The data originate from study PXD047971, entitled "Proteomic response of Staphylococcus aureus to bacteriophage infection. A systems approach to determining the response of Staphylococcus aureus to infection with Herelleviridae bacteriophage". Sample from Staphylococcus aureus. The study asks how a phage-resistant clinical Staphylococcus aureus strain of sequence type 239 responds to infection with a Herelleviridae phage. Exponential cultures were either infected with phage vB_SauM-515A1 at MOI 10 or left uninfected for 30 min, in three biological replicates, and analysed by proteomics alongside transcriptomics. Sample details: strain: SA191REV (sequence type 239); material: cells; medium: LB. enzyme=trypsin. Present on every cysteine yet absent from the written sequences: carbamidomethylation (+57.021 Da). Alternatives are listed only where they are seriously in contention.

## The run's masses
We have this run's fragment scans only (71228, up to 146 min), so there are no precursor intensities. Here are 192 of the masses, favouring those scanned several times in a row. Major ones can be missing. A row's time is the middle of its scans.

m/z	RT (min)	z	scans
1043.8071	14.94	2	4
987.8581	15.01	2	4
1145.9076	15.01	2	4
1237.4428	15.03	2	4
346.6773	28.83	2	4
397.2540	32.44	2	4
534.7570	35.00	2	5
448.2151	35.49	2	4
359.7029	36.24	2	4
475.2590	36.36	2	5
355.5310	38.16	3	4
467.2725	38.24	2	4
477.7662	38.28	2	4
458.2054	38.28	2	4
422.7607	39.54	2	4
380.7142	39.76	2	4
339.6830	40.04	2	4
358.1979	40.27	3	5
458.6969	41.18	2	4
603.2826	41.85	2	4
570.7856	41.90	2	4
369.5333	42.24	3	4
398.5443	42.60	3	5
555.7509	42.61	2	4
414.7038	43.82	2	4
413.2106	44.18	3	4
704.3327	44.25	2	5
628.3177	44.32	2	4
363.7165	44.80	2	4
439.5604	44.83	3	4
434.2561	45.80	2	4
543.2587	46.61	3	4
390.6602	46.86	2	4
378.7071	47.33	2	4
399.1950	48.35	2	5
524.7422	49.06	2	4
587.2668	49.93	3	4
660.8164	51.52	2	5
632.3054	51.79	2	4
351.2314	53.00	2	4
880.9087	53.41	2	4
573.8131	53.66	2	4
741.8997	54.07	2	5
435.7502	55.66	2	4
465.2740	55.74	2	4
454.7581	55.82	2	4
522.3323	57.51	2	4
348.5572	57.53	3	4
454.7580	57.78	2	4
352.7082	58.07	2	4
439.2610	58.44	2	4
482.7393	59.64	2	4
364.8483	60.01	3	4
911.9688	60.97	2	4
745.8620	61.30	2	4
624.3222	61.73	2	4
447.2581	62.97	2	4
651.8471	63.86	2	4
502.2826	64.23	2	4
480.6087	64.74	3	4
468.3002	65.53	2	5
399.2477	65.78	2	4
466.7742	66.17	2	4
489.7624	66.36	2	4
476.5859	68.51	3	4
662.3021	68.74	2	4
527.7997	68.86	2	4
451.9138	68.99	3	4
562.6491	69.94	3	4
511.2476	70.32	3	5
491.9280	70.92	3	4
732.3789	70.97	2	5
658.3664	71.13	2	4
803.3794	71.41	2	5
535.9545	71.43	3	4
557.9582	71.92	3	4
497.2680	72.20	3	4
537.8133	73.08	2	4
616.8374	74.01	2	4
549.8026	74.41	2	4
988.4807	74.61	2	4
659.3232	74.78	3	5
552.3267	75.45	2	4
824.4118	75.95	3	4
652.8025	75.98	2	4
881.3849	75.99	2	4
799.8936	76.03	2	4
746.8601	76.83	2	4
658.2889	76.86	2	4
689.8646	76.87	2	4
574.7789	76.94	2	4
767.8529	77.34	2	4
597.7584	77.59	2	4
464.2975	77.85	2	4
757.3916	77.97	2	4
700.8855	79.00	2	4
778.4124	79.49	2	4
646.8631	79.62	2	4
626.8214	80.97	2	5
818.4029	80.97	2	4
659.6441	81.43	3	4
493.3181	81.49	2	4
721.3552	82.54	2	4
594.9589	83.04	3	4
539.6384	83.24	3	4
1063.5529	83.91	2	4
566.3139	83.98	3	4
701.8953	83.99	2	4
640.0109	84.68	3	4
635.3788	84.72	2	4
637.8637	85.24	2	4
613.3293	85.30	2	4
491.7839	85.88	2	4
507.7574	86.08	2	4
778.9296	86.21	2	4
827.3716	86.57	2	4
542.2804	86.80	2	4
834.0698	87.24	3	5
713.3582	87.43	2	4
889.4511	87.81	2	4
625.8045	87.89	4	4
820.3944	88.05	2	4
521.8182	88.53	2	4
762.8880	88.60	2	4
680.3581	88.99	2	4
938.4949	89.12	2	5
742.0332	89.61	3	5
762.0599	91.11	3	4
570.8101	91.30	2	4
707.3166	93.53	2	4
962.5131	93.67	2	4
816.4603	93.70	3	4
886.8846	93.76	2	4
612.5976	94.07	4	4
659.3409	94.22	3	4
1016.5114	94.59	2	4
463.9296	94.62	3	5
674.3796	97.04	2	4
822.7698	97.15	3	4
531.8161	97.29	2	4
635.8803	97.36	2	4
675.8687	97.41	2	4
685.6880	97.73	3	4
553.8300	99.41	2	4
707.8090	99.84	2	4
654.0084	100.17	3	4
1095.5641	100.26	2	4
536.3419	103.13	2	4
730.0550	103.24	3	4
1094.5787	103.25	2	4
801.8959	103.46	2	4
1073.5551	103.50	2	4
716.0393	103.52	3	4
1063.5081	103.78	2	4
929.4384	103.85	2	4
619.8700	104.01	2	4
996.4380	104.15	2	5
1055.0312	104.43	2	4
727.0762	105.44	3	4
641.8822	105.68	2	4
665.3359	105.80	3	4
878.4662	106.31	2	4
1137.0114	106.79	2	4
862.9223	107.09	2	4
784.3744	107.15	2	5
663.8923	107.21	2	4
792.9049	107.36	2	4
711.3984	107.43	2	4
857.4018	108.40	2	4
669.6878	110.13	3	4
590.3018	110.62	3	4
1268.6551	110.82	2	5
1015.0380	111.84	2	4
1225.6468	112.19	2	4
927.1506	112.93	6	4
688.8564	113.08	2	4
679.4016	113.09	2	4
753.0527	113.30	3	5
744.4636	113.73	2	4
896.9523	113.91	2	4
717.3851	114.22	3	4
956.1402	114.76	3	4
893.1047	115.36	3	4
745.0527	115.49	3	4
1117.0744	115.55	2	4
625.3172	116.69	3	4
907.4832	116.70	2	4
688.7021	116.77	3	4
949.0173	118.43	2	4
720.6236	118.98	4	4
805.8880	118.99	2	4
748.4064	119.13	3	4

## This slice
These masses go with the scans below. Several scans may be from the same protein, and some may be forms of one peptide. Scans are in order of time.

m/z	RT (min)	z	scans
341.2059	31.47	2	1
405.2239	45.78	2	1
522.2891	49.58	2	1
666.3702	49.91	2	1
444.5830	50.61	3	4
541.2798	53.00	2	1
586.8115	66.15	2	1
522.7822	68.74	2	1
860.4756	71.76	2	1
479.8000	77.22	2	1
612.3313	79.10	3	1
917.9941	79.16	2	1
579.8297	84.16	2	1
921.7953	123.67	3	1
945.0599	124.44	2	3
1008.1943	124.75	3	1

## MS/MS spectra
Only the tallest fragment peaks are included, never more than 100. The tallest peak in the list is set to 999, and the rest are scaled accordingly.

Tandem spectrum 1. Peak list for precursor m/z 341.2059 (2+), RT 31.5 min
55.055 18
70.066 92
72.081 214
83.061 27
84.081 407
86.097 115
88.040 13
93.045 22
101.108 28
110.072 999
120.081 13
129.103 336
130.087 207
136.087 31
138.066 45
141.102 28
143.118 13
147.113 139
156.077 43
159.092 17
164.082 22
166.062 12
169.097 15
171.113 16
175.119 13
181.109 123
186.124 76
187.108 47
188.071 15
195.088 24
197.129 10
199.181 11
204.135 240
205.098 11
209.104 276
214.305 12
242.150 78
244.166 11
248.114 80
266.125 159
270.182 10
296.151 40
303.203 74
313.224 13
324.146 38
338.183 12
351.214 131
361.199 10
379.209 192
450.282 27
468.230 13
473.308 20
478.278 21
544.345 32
Rank 1: HAGLVGK 99%
Marked peaks: 147.113 = y1, 204.135 = y2, 303.203 = y3, 473.308 = y5, 544.345 = y6, 209.104 = b2, 266.125 = b3, 379.209 = b4, 478.278 = b5, 129.103 = y1-H2O, 130.087 = y1-NH3, 186.124 = y2-H2O, 187.108 = y2-NH3, 248.114 = b3-H2O, 361.199 = b4-H2O, 181.109 = a2, 351.214 = a4, 450.282 = a5, 143.118 = int(GL-CO), 171.113 = int(GL), 242.150 = int(AGL), 270.182 = int(GLV), 72.081 = imm V, 84.081 = imm K-NH3, 86.097 = imm L/I, 101.108 = imm K, 110.072 = imm H

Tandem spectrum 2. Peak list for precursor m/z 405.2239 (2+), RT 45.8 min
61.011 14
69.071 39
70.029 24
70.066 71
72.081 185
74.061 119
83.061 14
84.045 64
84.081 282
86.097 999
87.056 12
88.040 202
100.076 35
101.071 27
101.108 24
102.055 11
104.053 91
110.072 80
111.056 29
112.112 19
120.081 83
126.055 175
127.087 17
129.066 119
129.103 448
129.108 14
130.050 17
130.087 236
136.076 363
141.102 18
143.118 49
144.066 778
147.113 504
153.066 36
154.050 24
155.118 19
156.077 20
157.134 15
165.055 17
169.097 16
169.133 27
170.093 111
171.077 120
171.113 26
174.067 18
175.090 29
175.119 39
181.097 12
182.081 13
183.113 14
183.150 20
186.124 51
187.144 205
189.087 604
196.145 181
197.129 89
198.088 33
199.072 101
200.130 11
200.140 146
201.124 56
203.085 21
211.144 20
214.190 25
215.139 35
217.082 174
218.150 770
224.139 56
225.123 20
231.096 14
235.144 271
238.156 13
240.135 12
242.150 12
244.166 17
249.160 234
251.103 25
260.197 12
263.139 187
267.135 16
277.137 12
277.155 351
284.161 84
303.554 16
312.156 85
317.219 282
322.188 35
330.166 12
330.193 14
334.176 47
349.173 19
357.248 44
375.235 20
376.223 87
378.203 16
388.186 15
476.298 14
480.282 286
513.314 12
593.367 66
Rank 1: DTIYVAK 65%
Marked peaks: 147.113 = y1, 218.150 = y2, 317.219 = y3, 480.282 = y4, 593.367 = y5, 217.082 = b2, 330.166 = b3, 129.103 = y1-H2O, 130.087 = y1-NH3, 200.140 = y2-H2O, 201.124 = y2-NH3, 199.072 = b2-H2O, 312.156 = b3-H2O, 88.040 = a1, 189.087 = a2, 143.118 = int(VA-CO), 171.113 = int(VA), 187.144 = int(TI-CO), 197.129 = int(TI-H2O), 215.139 = int(TI), 235.144 = int(YV-CO), 249.160 = int(IY-CO), 263.139 = int(YV), 277.155 = int(IY), 334.176 = int(YVA), 376.223 = int(IYV), 378.203 = int(TIY), 72.081 = imm V, 74.061 = imm T, 84.081 = imm K-NH3, 86.097 = imm L/I, 101.108 = imm K, 136.076 = imm Y

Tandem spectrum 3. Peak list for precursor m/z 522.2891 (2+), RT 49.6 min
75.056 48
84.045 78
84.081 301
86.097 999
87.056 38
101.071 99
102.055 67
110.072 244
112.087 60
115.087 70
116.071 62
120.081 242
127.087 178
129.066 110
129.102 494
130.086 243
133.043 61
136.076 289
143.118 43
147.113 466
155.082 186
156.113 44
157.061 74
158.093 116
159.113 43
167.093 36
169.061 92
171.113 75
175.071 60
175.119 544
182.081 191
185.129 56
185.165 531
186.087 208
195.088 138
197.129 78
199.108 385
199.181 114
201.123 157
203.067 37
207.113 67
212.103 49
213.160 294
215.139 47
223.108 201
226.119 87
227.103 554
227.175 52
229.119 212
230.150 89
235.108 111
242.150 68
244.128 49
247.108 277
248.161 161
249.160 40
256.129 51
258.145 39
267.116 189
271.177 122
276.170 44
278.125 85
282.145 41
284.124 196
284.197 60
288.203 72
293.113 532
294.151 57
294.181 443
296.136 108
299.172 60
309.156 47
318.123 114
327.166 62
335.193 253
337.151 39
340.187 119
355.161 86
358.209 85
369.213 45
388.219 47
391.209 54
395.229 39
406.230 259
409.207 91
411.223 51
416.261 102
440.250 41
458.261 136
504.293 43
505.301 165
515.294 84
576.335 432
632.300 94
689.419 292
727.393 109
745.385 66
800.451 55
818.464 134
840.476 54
Rank 1: AGPEIAVASTK 99%
Marked peaks: 147.113 = y1, 248.161 = y2, 335.193 = y3, 406.230 = y4, 505.301 = y5, 576.335 = y6, 689.419 = y7, 818.464 = y8, 458.261 = y9++, 129.066 = b2, 226.119 = b3, 355.161 = b4, 129.102 = y1-H2O, 130.086 = y1-NH3, 230.150 = y2-H2O, 388.219 = y4-H2O, 800.451 = y8-H2O, 337.151 = b4-H2O, 101.071 = a2, 327.166 = a4, 242.150 = int(AVA), 258.145 = int(VAS), 284.124 = int(GPE), 284.197 = int(IAV), 340.187 = int(PEI), 411.223 = int(PEIA), 84.045 = imm E-H2O, 84.081 = imm K-NH3, 86.097 = imm L/I, 102.055 = imm E

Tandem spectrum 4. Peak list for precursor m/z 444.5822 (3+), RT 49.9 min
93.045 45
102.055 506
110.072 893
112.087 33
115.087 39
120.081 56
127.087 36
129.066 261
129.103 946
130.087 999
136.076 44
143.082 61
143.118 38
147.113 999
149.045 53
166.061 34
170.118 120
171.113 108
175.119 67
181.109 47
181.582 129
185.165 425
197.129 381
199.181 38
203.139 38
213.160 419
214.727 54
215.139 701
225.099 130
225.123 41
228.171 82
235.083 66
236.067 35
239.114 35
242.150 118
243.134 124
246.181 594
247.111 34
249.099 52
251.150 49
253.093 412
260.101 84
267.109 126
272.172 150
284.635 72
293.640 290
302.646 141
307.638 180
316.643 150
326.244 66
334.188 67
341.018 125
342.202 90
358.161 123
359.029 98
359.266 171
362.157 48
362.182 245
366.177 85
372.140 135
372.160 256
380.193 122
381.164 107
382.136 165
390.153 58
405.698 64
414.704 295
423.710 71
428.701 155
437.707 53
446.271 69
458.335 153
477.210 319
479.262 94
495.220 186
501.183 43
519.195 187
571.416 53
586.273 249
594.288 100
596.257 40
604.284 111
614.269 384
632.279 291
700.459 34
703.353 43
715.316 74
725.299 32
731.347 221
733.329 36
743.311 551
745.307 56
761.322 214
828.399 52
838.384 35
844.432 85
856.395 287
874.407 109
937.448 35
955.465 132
Rank 1: EIHDHEIVIVK 99%
Marked peaks: 147.113 = y1, 246.181 = y2, 359.266 = y3, 458.335 = y4, 571.416 = y5, 700.459 = y6, 243.134 = b2, 380.193 = b3, 495.220 = b4, 632.279 = b5, 316.643 = b5++, 761.322 = b6, 381.164 = b6++, 874.407 = b7, 437.707 = b7++, 129.103 = y1-H2O, 130.087 = y1-NH3, 228.171 = y2-H2O, 225.123 = b2-H2O, 362.182 = b3-H2O, 477.210 = b4-H2O, 614.269 = b5-H2O, 307.638 = b5-H2O++, 743.311 = b6-H2O, 372.160 = b6-H2O++, 856.395 = b7-H2O, 428.701 = b7-H2O++, 955.465 = b8-H2O, 102.055 = a1, 215.139 = a2, 604.284 = a5, 733.329 = a6, 185.165 = int(IV-CO), 213.160 = int(IV), 225.099 = int(HD-CO), 239.114 = int(HE-CO), 249.099 = int(HE-H2O), 251.150 = int(IH), 253.093 = int(HD), 267.109 = int(HE), 326.244 = int(IVI), 342.202 = int(EIV), 366.177 = int(IHD), 382.136 = int(DHE), 390.153 = int(HDH), 479.262 = int(HEIV), 519.195 = int(HDHE), 110.072 = imm H

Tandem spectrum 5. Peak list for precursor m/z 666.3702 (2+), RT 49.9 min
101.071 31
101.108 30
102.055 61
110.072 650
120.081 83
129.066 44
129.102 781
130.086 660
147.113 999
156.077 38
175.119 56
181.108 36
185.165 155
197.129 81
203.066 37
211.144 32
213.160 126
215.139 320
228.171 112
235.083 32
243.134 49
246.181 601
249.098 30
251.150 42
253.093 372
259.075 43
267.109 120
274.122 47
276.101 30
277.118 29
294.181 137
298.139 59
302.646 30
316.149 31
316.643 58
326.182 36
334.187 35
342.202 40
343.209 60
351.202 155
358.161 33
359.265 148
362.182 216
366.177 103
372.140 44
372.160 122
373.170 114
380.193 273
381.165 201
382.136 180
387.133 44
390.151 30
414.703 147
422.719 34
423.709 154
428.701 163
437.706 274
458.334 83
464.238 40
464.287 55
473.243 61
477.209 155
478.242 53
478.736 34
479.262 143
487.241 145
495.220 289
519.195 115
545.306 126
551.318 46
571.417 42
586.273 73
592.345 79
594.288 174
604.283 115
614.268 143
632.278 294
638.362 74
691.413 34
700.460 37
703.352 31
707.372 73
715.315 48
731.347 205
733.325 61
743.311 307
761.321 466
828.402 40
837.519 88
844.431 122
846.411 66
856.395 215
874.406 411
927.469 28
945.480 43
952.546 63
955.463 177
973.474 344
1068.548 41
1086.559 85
The same neutral mass as scan 4, in a different charge state and at about the same time. Recurring here: scan 4's b7, b7++, y1, y2, y3, y4, y5 and y6.
Rank 1: EIHDHEIVIVK 99%
Marked peaks: 147.113 = y1, 246.181 = y2, 359.265 = y3, 458.334 = y4, 571.417 = y5, 700.460 = y6, 837.519 = y7, 952.546 = y8, 545.306 = y9++, 243.134 = b2, 380.193 = b3, 495.220 = b4, 632.278 = b5, 316.643 = b5++, 761.321 = b6, 381.165 = b6++, 874.406 = b7, 437.706 = b7++, 973.474 = b8, 487.241 = b8++, 1086.559 = b9, 129.102 = y1-H2O, 130.086 = y1-NH3, 228.171 = y2-H2O, 362.182 = b3-H2O, 477.209 = b4-H2O, 614.268 = b5-H2O, 743.311 = b6-H2O, 372.160 = b6-H2O++, 856.395 = b7-H2O, 428.701 = b7-H2O++, 955.463 = b8-H2O, 1068.548 = b9-H2O, 102.055 = a1, 215.139 = a2, 604.283 = a5, 733.325 = a6, 846.411 = a7, 945.480 = a8, 185.165 = int(IV-CO), 213.160 = int(IV), 249.098 = int(HE-H2O), 251.150 = int(IH), 253.093 = int(HD), 267.109 = int(HE), 342.202 = int(EIV), 366.177 = int(IHD), 382.136 = int(DHE), 390.151 = int(HDH), 479.262 = int(HEIV), 519.195 = int(HDHE), 101.108 = imm K, 110.072 = imm H

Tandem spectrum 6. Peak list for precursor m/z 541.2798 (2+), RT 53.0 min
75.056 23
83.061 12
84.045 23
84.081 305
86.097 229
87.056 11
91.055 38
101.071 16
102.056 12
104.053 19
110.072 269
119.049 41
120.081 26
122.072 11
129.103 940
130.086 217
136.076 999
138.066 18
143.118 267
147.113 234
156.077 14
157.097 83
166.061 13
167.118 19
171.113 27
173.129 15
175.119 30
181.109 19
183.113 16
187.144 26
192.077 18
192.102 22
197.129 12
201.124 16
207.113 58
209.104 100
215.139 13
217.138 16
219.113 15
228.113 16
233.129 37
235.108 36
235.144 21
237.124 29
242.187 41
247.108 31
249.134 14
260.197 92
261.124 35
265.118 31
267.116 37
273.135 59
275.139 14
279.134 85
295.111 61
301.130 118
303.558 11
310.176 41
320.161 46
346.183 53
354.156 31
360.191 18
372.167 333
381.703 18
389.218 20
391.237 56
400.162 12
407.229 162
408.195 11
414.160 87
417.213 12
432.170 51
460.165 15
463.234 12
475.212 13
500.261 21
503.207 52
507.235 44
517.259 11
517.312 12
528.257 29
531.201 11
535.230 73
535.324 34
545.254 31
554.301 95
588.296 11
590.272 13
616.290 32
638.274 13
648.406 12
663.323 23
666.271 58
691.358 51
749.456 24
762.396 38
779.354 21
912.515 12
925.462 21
Rank 1: GVYAHYMLK 99%
Marked peaks: 147.113 = y1, 260.197 = y2, 391.237 = y3, 554.301 = y4, 691.358 = y5, 346.183 = y5++, 762.396 = y6, 381.703 = y6++, 925.462 = y7, 463.234 = y7++, 157.097 = b2, 320.161 = b3, 528.257 = b5, 130.086 = y1-NH3, 242.187 = y2-H2O, 129.103 = a2, 500.261 = a5, 181.109 = int(AH-CO), 207.113 = int(YA-CO), 209.104 = int(AH), 235.108 = int(YA), 267.116 = int(YM-CO), 273.135 = int(HY-CO), 295.111 = int(YM), 301.130 = int(HY), 372.167 = int(YAH), 408.195 = int(YML), 432.170 = int(HYM), 503.207 = int(AHYM), 535.230 = int(YAHY), 545.254 = int(HYML), 84.081 = imm K-NH3, 86.097 = imm L/I, 104.053 = imm M, 110.072 = imm H, 136.076 = imm Y

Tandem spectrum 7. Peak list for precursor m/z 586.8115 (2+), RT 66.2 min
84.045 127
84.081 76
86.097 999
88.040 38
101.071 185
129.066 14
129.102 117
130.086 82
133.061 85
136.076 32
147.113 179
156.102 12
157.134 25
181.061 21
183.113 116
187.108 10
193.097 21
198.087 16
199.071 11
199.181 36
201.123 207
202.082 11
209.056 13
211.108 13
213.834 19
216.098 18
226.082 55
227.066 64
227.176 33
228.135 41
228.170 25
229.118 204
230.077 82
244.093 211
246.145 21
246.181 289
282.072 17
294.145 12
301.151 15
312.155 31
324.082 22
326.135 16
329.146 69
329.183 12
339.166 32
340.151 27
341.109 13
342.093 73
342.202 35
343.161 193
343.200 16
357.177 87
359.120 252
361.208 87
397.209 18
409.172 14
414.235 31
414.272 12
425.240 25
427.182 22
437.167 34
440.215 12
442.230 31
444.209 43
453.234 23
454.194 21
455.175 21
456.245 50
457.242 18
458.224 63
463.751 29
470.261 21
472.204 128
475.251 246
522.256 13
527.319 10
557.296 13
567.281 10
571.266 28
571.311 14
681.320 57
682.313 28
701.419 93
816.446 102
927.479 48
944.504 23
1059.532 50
Rank 1: IDQDIINDVK 99%
Marked peaks: 147.113 = y1, 246.181 = y2, 361.208 = y3, 475.251 = y4, 701.419 = y6, 816.446 = y7, 944.504 = y8, 1059.532 = y9, 229.118 = b2, 357.177 = b3, 472.204 = b4, 129.102 = y1-H2O, 130.086 = y1-NH3, 228.170 = y2-H2O, 343.200 = y3-H2O, 457.242 = y4-H2O, 458.224 = y4-NH3, 571.311 = y5-NH3, 927.479 = y8-NH3, 463.751 = y8-H2O++, 211.108 = b2-H2O, 339.166 = b3-H2O, 340.151 = b3-NH3, 454.194 = b4-H2O, 455.175 = b4-NH3, 567.281 = b5-H2O, 201.123 = a2, 329.183 = a3, 444.209 = a4, 199.181 = int(II-CO), 202.082 = int(ND-CO), 216.098 = int(DQ-CO), 227.176 = int(II), 228.135 = int(IN), 230.077 = int(ND), 244.093 = int(DQ), 329.146 = int(NDV), 342.202 = int(DII), 343.161 = int(IND), 359.120 = int(DQD), 442.230 = int(INDV), 456.245 = int(DIIN), 470.261 = int(QDII), 84.045 = imm Q-NH3, 84.081 = imm K-NH3, 86.097 = imm L/I, 88.040 = imm D, 101.071 = imm Q

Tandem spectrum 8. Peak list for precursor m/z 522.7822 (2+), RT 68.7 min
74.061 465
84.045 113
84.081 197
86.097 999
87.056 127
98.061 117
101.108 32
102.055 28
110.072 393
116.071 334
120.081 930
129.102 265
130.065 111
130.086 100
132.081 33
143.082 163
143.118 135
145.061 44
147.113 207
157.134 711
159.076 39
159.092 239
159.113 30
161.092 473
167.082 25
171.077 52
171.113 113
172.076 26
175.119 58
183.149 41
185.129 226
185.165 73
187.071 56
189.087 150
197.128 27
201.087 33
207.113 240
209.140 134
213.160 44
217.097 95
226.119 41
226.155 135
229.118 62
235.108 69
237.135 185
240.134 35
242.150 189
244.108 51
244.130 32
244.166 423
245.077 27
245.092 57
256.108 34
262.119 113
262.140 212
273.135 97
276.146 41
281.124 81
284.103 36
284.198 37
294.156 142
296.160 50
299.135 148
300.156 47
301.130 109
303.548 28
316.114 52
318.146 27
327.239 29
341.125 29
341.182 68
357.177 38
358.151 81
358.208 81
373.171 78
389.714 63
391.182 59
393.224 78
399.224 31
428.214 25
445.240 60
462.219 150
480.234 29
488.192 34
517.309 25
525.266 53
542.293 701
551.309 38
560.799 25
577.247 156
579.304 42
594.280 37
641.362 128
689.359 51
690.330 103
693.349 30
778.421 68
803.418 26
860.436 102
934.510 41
Rank 1: ALGLLDAEDK 99%
Marked peaks: 147.113 = y1, 262.140 = y2, 391.182 = y3, 462.219 = y4, 577.247 = y5, 690.330 = y6, 803.418 = y7, 860.436 = y8, 185.129 = b2, 242.150 = b3, 129.102 = y1-H2O, 130.086 = y1-NH3, 244.130 = y2-H2O, 373.171 = y3-H2O, 157.134 = a2, 284.198 = int(LGL), 300.156 = int(LDA), 316.114 = int(DAE), 399.224 = int(GLLD), 84.045 = imm E-H2O, 84.081 = imm K-NH3, 86.097 = imm L/I, 101.108 = imm K, 102.055 = imm E

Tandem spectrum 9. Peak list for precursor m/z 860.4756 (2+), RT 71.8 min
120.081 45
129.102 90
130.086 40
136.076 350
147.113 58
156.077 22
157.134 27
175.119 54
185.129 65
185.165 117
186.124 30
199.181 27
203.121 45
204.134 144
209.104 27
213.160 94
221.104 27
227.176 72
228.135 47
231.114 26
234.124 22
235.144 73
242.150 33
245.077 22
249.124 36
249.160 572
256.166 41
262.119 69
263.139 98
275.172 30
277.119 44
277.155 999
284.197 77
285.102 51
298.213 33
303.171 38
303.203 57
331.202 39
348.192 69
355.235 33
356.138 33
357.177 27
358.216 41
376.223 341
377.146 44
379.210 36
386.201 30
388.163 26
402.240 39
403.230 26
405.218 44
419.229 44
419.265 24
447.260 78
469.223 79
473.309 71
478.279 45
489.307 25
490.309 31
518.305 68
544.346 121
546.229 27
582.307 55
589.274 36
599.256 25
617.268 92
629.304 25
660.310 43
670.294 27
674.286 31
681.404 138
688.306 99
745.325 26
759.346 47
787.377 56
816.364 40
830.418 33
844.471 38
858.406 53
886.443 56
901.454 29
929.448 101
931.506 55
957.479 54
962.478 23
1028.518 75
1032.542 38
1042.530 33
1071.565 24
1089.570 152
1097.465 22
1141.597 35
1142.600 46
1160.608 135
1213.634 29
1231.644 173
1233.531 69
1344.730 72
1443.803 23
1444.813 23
Against scan 1, the neutral mass is about 1038.54 Da heavier. Recurring here: that scan's y1, y2, y3, y5 and y6.
Rank 1: IYVIAAGTSYHAGLVGK 99%
Marked peaks: 147.113 = y1, 204.134 = y2, 303.203 = y3, 473.309 = y5, 544.346 = y6, 681.404 = y7, 844.471 = y8, 931.506 = y9, 1032.542 = y10, 1089.570 = y11, 1160.608 = y12, 1231.644 = y13, 1344.730 = y14, 1443.803 = y15, 277.155 = b2, 376.223 = b3, 489.307 = b4, 129.102 = y1-H2O, 130.086 = y1-NH3, 186.124 = y2-H2O, 1071.565 = y11-H2O, 1142.600 = y12-H2O, 1213.634 = y13-H2O, 358.216 = b3-H2O, 249.160 = a2, 157.134 = int(IA-CO), 185.129 = int(IA), 185.165 = int(VI-CO), 209.104 = int(HA), 213.160 = int(VI), 235.144 = int(YV-CO), 242.150 = int(AGL), 256.166 = int(IAA), 263.139 = int(YV), 284.197 = int(VIA), 355.235 = int(VIAA), 379.210 = int(HAGL), 388.163 = int(SYH), 447.260 = int(YVIA), 136.076 = imm Y, 1444.813 = y15 M+1

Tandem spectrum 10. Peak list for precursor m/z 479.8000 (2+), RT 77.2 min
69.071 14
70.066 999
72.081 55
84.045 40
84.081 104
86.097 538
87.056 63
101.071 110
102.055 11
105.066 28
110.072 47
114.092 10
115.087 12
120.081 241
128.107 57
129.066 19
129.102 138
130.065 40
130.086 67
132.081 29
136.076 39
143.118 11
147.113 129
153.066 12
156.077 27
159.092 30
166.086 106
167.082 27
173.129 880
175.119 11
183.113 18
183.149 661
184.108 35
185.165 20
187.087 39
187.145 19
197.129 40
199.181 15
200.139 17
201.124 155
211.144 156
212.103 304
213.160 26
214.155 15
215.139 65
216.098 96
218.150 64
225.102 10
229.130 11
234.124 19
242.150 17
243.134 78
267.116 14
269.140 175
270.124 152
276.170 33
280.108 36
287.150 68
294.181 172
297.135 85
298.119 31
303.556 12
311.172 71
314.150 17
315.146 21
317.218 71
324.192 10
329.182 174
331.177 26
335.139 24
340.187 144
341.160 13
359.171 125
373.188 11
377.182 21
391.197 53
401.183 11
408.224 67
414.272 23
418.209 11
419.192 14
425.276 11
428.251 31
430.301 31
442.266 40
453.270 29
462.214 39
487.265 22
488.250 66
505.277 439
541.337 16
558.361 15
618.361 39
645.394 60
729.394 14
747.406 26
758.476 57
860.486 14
Rank 1: SILSQIVAK 98%
Marked peaks: 147.113 = y1, 218.150 = y2, 317.218 = y3, 430.301 = y4, 558.361 = y5, 645.394 = y6, 758.476 = y7, 201.124 = b2, 129.102 = y1-H2O, 130.086 = y1-NH3, 200.139 = y2-H2O, 541.337 = y5-NH3, 183.113 = b2-H2O, 173.129 = a2, 311.172 = int(LSQ-H2O), 329.182 = int(LSQ), 428.251 = int(SQIV), 442.266 = int(ILSQ), 72.081 = imm V, 84.045 = imm Q-NH3, 84.081 = imm K-NH3, 86.097 = imm L/I, 101.071 = imm Q

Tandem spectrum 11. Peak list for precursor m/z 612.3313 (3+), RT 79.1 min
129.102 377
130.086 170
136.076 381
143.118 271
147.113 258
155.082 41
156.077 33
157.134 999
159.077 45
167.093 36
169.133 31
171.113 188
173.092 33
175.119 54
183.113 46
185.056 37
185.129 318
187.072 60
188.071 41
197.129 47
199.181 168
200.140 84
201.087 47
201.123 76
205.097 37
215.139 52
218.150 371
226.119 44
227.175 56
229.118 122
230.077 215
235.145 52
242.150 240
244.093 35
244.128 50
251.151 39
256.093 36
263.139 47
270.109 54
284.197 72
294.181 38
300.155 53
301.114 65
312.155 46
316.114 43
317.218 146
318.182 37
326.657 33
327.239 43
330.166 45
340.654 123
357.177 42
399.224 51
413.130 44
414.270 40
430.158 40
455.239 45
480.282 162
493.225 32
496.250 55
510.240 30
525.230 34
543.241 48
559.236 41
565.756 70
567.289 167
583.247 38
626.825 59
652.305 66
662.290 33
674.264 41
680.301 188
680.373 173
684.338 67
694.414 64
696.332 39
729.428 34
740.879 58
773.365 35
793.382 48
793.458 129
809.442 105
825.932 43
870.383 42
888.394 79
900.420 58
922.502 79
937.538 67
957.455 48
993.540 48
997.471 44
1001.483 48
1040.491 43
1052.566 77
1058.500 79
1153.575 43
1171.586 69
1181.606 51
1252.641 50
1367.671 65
Compared with scan 8, the neutral mass is about 790.42 Da heavier. Shared peaks include scan 8's b2, b3 and y1. Moved by the same mass: that scan's y2 to 1052.566 (y9 here), y3 to 1181.606 (y10 here), y4 to 1252.641 (y11 here), y5 to 1367.671 (y12 here).
Rank 1: ALGLLDAEDKDTIYVAK 99%
Marked peaks: 147.113 = y1, 218.150 = y2, 317.218 = y3, 480.282 = y4, 694.414 = y6, 809.442 = y7, 937.538 = y8, 1052.566 = y9, 1181.606 = y10, 1252.641 = y11, 626.825 = y11++, 1367.671 = y12, 684.338 = y12++, 740.879 = y13++, 825.932 = y15++, 185.129 = b2, 242.150 = b3, 129.102 = y1-H2O, 130.086 = y1-NH3, 200.140 = y2-H2O, 201.123 = y2-NH3, 157.134 = a2, 143.118 = int(LG-CO), 159.077 = int(DA-CO), 171.113 = int(LG), 173.092 = int(AE-CO), 187.072 = int(DA), 197.129 = int(TI-H2O), 199.181 = int(LL-CO), 201.087 = int(AE), 215.139 = int(TI), 227.175 = int(LL), 229.118 = int(LD), 235.145 = int(YV-CO), 244.128 = int(DK), 263.139 = int(YV), 284.197 = int(LGL), 300.155 = int(LDA), 312.155 = int(DTI-H2O), 316.114 = int(DAE), 330.166 = int(DTI), 399.224 = int(GLLD), 136.076 = imm Y

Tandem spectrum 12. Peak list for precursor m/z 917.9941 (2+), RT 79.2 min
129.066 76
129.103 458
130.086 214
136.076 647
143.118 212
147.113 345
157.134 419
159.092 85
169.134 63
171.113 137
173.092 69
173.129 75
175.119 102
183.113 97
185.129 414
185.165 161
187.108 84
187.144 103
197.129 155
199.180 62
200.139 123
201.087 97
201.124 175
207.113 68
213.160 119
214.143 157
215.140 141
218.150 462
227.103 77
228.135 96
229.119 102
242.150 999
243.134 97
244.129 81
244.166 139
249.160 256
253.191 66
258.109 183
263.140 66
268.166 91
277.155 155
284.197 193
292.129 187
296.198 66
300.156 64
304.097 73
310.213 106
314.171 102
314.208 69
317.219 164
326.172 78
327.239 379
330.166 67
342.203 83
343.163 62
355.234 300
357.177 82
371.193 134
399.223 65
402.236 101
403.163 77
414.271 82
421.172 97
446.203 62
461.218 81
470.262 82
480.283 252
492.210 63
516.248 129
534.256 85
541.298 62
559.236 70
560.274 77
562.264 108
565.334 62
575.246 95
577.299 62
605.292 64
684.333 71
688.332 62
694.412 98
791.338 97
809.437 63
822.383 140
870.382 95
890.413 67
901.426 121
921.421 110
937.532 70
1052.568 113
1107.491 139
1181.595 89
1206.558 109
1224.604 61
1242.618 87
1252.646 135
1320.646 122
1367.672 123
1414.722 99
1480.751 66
The same neutral mass as scan 11, at another charge and at about the same time. Recurring here: that scan's y6, y7, y8, y9, y10, y11, y12 and y12++.
Rank 1: ALGLLDAEDKDTIYVAK 99%
Marked peaks: 147.113 = y1, 218.150 = y2, 317.219 = y3, 480.283 = y4, 694.412 = y6, 809.437 = y7, 937.532 = y8, 1052.568 = y9, 1181.595 = y10, 1252.646 = y11, 1367.672 = y12, 684.333 = y12++, 1480.751 = y13, 185.129 = b2, 242.150 = b3, 355.234 = b4, 1242.618 = b12, 129.103 = y1-H2O, 130.086 = y1-NH3, 200.139 = y2-H2O, 201.124 = y2-NH3, 565.334 = b6-H2O, 1224.604 = b12-H2O, 157.134 = a2, 327.239 = a4, 284.197 = int(LGL), 300.156 = int(LDA), 330.166 = int(DTI), 342.203 = int(LLD), 399.223 = int(GLLD), 136.076 = imm Y

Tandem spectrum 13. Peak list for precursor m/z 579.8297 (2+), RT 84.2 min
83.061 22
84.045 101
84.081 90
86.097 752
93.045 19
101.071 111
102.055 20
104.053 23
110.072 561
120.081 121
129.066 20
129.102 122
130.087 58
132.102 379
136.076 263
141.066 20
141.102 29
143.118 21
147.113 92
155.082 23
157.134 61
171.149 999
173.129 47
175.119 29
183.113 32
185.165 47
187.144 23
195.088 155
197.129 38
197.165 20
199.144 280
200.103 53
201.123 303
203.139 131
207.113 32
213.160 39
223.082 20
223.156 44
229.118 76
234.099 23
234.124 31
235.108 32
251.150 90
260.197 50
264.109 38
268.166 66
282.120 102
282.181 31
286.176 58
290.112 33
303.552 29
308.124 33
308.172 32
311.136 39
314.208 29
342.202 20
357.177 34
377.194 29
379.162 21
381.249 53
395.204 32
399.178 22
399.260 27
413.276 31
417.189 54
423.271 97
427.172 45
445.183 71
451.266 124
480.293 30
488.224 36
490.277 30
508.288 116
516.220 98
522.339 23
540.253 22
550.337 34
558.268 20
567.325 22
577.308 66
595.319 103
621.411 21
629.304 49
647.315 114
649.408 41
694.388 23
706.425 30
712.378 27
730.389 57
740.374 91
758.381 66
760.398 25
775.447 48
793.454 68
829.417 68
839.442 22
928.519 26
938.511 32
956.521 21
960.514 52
Rank 1: VVSLLHGSYAL 99%
Marked peaks: 132.102 = y1, 203.139 = y2, 647.315 = y6, 760.398 = y7, 960.514 = y9, 199.144 = b2, 286.176 = b3, 399.260 = b4, 649.408 = b6, 706.425 = b7, 793.454 = b8, 956.521 = b9, 629.304 = y6-H2O, 268.166 = b3-H2O, 381.249 = b4-H2O, 775.447 = b8-H2O, 938.511 = b9-H2O, 171.149 = a2, 621.411 = a6, 928.519 = a9, 173.129 = int(SL-CO), 183.113 = int(SL-H2O), 195.088 = int(HG), 201.123 = int(SL), 207.113 = int(YA-CO), 223.156 = int(LH-CO), 235.108 = int(YA), 251.150 = int(LH), 264.109 = int(HGS-H2O), 282.120 = int(HGS), 290.112 = int(GSY-H2O), 308.124 = int(GSY), 308.172 = int(LHG), 314.208 = int(SLL), 379.162 = int(GSYA), 395.204 = int(LHGS), 413.276 = int(VSLL), 445.183 = int(HGSY), 451.266 = int(SLLH), 86.097 = imm L/I, 110.072 = imm H, 136.076 = imm Y

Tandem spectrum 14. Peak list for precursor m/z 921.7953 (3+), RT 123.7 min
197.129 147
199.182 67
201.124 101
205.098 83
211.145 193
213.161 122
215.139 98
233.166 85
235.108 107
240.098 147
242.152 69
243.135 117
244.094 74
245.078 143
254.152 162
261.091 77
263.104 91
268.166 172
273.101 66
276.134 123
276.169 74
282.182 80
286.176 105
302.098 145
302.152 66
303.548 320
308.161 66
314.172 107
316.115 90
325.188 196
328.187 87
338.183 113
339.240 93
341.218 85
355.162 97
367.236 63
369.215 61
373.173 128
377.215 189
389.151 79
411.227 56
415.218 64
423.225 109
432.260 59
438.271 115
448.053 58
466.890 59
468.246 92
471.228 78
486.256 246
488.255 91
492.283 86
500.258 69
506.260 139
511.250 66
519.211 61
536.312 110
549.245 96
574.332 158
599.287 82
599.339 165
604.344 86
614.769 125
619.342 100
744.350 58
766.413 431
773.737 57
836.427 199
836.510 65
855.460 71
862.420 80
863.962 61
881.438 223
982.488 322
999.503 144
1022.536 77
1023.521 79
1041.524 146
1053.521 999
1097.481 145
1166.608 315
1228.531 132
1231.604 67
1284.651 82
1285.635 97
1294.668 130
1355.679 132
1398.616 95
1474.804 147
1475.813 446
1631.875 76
Rank 1: TAIEAIVDDAPIMEQIATDFLETTR 98%
Marked peaks: 276.169 = y2, 377.215 = y3, 506.260 = y4, 619.342 = y5, 766.413 = y6, 881.438 = y7, 982.488 = y8, 1053.521 = y9, 1166.608 = y10, 1294.668 = y11, 286.176 = b3, 415.218 = b4, 486.256 = b5, 599.339 = b6, 999.503 = b10, 268.166 = b3-H2O, 468.246 = b5-H2O, 282.182 = int(API), 302.098 = int(DDA), 314.172 = int(AIE), 328.187 = int(IVD), 389.151 = int(MEQ), 471.228 = int(PIME), 599.287 = int(PIMEQ)

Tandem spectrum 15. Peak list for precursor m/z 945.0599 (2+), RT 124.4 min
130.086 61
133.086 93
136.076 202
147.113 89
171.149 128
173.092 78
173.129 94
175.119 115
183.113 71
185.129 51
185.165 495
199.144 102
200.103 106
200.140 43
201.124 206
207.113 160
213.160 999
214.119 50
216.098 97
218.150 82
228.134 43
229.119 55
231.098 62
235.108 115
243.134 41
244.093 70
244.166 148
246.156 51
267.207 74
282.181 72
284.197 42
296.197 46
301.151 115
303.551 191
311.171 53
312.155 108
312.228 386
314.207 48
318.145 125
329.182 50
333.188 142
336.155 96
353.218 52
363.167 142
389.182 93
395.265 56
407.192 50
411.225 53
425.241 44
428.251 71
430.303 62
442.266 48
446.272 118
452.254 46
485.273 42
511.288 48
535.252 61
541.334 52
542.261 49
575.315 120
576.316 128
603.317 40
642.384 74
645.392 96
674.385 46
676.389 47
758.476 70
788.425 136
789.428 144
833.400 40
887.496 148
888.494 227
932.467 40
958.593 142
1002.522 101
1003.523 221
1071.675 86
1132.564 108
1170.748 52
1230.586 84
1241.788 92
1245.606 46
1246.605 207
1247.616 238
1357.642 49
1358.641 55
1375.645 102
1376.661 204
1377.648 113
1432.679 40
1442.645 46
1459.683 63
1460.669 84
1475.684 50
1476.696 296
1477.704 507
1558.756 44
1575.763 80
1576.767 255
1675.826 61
Against scan 10, the neutral mass is about 930.52 Da heavier. The peaks in common include scan 10's y1, y2, y4, y6 and y7.
Rank 1: AYTAQIAVLSILSQIVAK 99%
Marked peaks: 147.113 = y1, 218.150 = y2, 430.303 = y4, 645.392 = y6, 758.476 = y7, 958.593 = y9, 1071.675 = y10, 1170.748 = y11, 1241.788 = y12, 235.108 = b2, 336.155 = b3, 407.192 = b4, 535.252 = b5, 130.086 = y1-NH3, 200.140 = y2-H2O, 201.124 = y2-NH3, 541.334 = y5-NH3, 318.145 = b3-H2O, 389.182 = b4-H2O, 207.113 = a2, 136.076 = imm Y
Apparently also in the isolation window: VLVVTENEDVNVELSAR, 2+, precursor 943.50. Ions: 175.119 = y1, 213.160 = b2, 246.156 = y2, 312.228 = b3, 333.188 = y3, 446.272 = y4, 575.315 = y5, 674.385 = y6, 788.425 = y7, 887.496 = y8, 1002.522 = y9, 1245.606 = y11

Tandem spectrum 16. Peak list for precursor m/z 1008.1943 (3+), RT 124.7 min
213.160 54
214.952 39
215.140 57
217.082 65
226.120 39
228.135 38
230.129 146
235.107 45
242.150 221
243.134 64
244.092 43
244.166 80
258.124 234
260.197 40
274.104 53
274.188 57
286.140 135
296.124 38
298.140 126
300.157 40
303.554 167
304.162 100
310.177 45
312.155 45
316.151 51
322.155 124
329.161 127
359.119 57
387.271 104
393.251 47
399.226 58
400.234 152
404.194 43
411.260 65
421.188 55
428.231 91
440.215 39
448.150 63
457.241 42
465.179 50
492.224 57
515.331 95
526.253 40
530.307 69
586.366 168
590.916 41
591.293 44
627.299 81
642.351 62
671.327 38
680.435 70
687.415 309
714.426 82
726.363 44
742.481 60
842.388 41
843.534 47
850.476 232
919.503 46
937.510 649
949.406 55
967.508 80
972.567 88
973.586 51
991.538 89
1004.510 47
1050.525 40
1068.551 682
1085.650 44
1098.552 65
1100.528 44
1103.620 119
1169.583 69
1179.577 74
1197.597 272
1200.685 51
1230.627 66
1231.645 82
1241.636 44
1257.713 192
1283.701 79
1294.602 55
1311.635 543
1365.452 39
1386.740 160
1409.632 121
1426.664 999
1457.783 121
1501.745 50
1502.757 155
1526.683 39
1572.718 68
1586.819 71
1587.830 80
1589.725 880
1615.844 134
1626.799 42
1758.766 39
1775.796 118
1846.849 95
Rank 1: SPLLLGVGEGFNVIASDALAMLQVTSEYK 90%
Marked peaks: 310.177 = y2, 526.253 = y4, 627.299 = y5, 726.363 = y6, 967.508 = y8, 1098.552 = y9, 1169.583 = y10, 1626.799 = y15, 411.260 = b4, 680.435 = b7, 1283.701 = b13, 393.251 = b4-H2O
Apparently also in the isolation window: VAAWYDNEMSYTAQLVR, 2+, precursor 1008.98. Ions: 242.150 = b3, 274.188 = y2, 387.271 = y3, 428.231 = b4, 515.331 = y4, 586.366 = y5, 591.293 = b5, 687.415 = y6, 850.476 = y7, 937.510 = y8, 949.406 = b8, 1068.551 = y9, 1197.597 = y10, 1311.635 = y11, 1426.664 = y12, 1589.725 = y13, 1775.796 = y14, 1846.849 = y15

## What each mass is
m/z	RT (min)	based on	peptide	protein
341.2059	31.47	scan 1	HAGLVGK	glmS
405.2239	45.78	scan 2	DTIYVAK (uncertain)	glmS, if the peptide is right
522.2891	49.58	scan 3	AGPEIAVASTK	glmS
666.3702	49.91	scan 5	EIHDHEIVIVK	glmS
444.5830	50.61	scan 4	EIHDHEIVIVK	glmS
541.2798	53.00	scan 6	GVYAHYMLK	glmS
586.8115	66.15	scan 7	IDQDIINDVK	glmS
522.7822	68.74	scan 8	ALGLLDAEDK	glmS
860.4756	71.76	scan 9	IYVIAAGTSYHAGLVGK	glmS
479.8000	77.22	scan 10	SILSQIVAK	glmS
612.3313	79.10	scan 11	ALGLLDAEDKDTIYVAK	glmS
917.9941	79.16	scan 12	ALGLLDAEDKDTIYVAK	glmS
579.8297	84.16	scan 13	VVSLLHGSYAL	glmS
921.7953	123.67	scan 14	TAIEAIVDDAPIMEQIATDFLETTR	glmS
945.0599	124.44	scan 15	AYTAQIAVLSILSQIVAK	glmS
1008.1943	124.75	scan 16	SPLLLGVGEGFNVIASDALAMLQVTSEYK	glmS

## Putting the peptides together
- Scans 1, 3, 4, 5, 6, 7, 8, 9, 10, 11, 12, 13, 14, 15 and 16: 13 peptides of Glutamine--fructose-6-phosphate aminotransferase [isomerizing] (glmS, P64227). These scans cover residues 149-174, 177-216, 247-255, 280-289, 294-310, 391-419 and 438-462 of its 601 residues. Scan 2 may belong here too.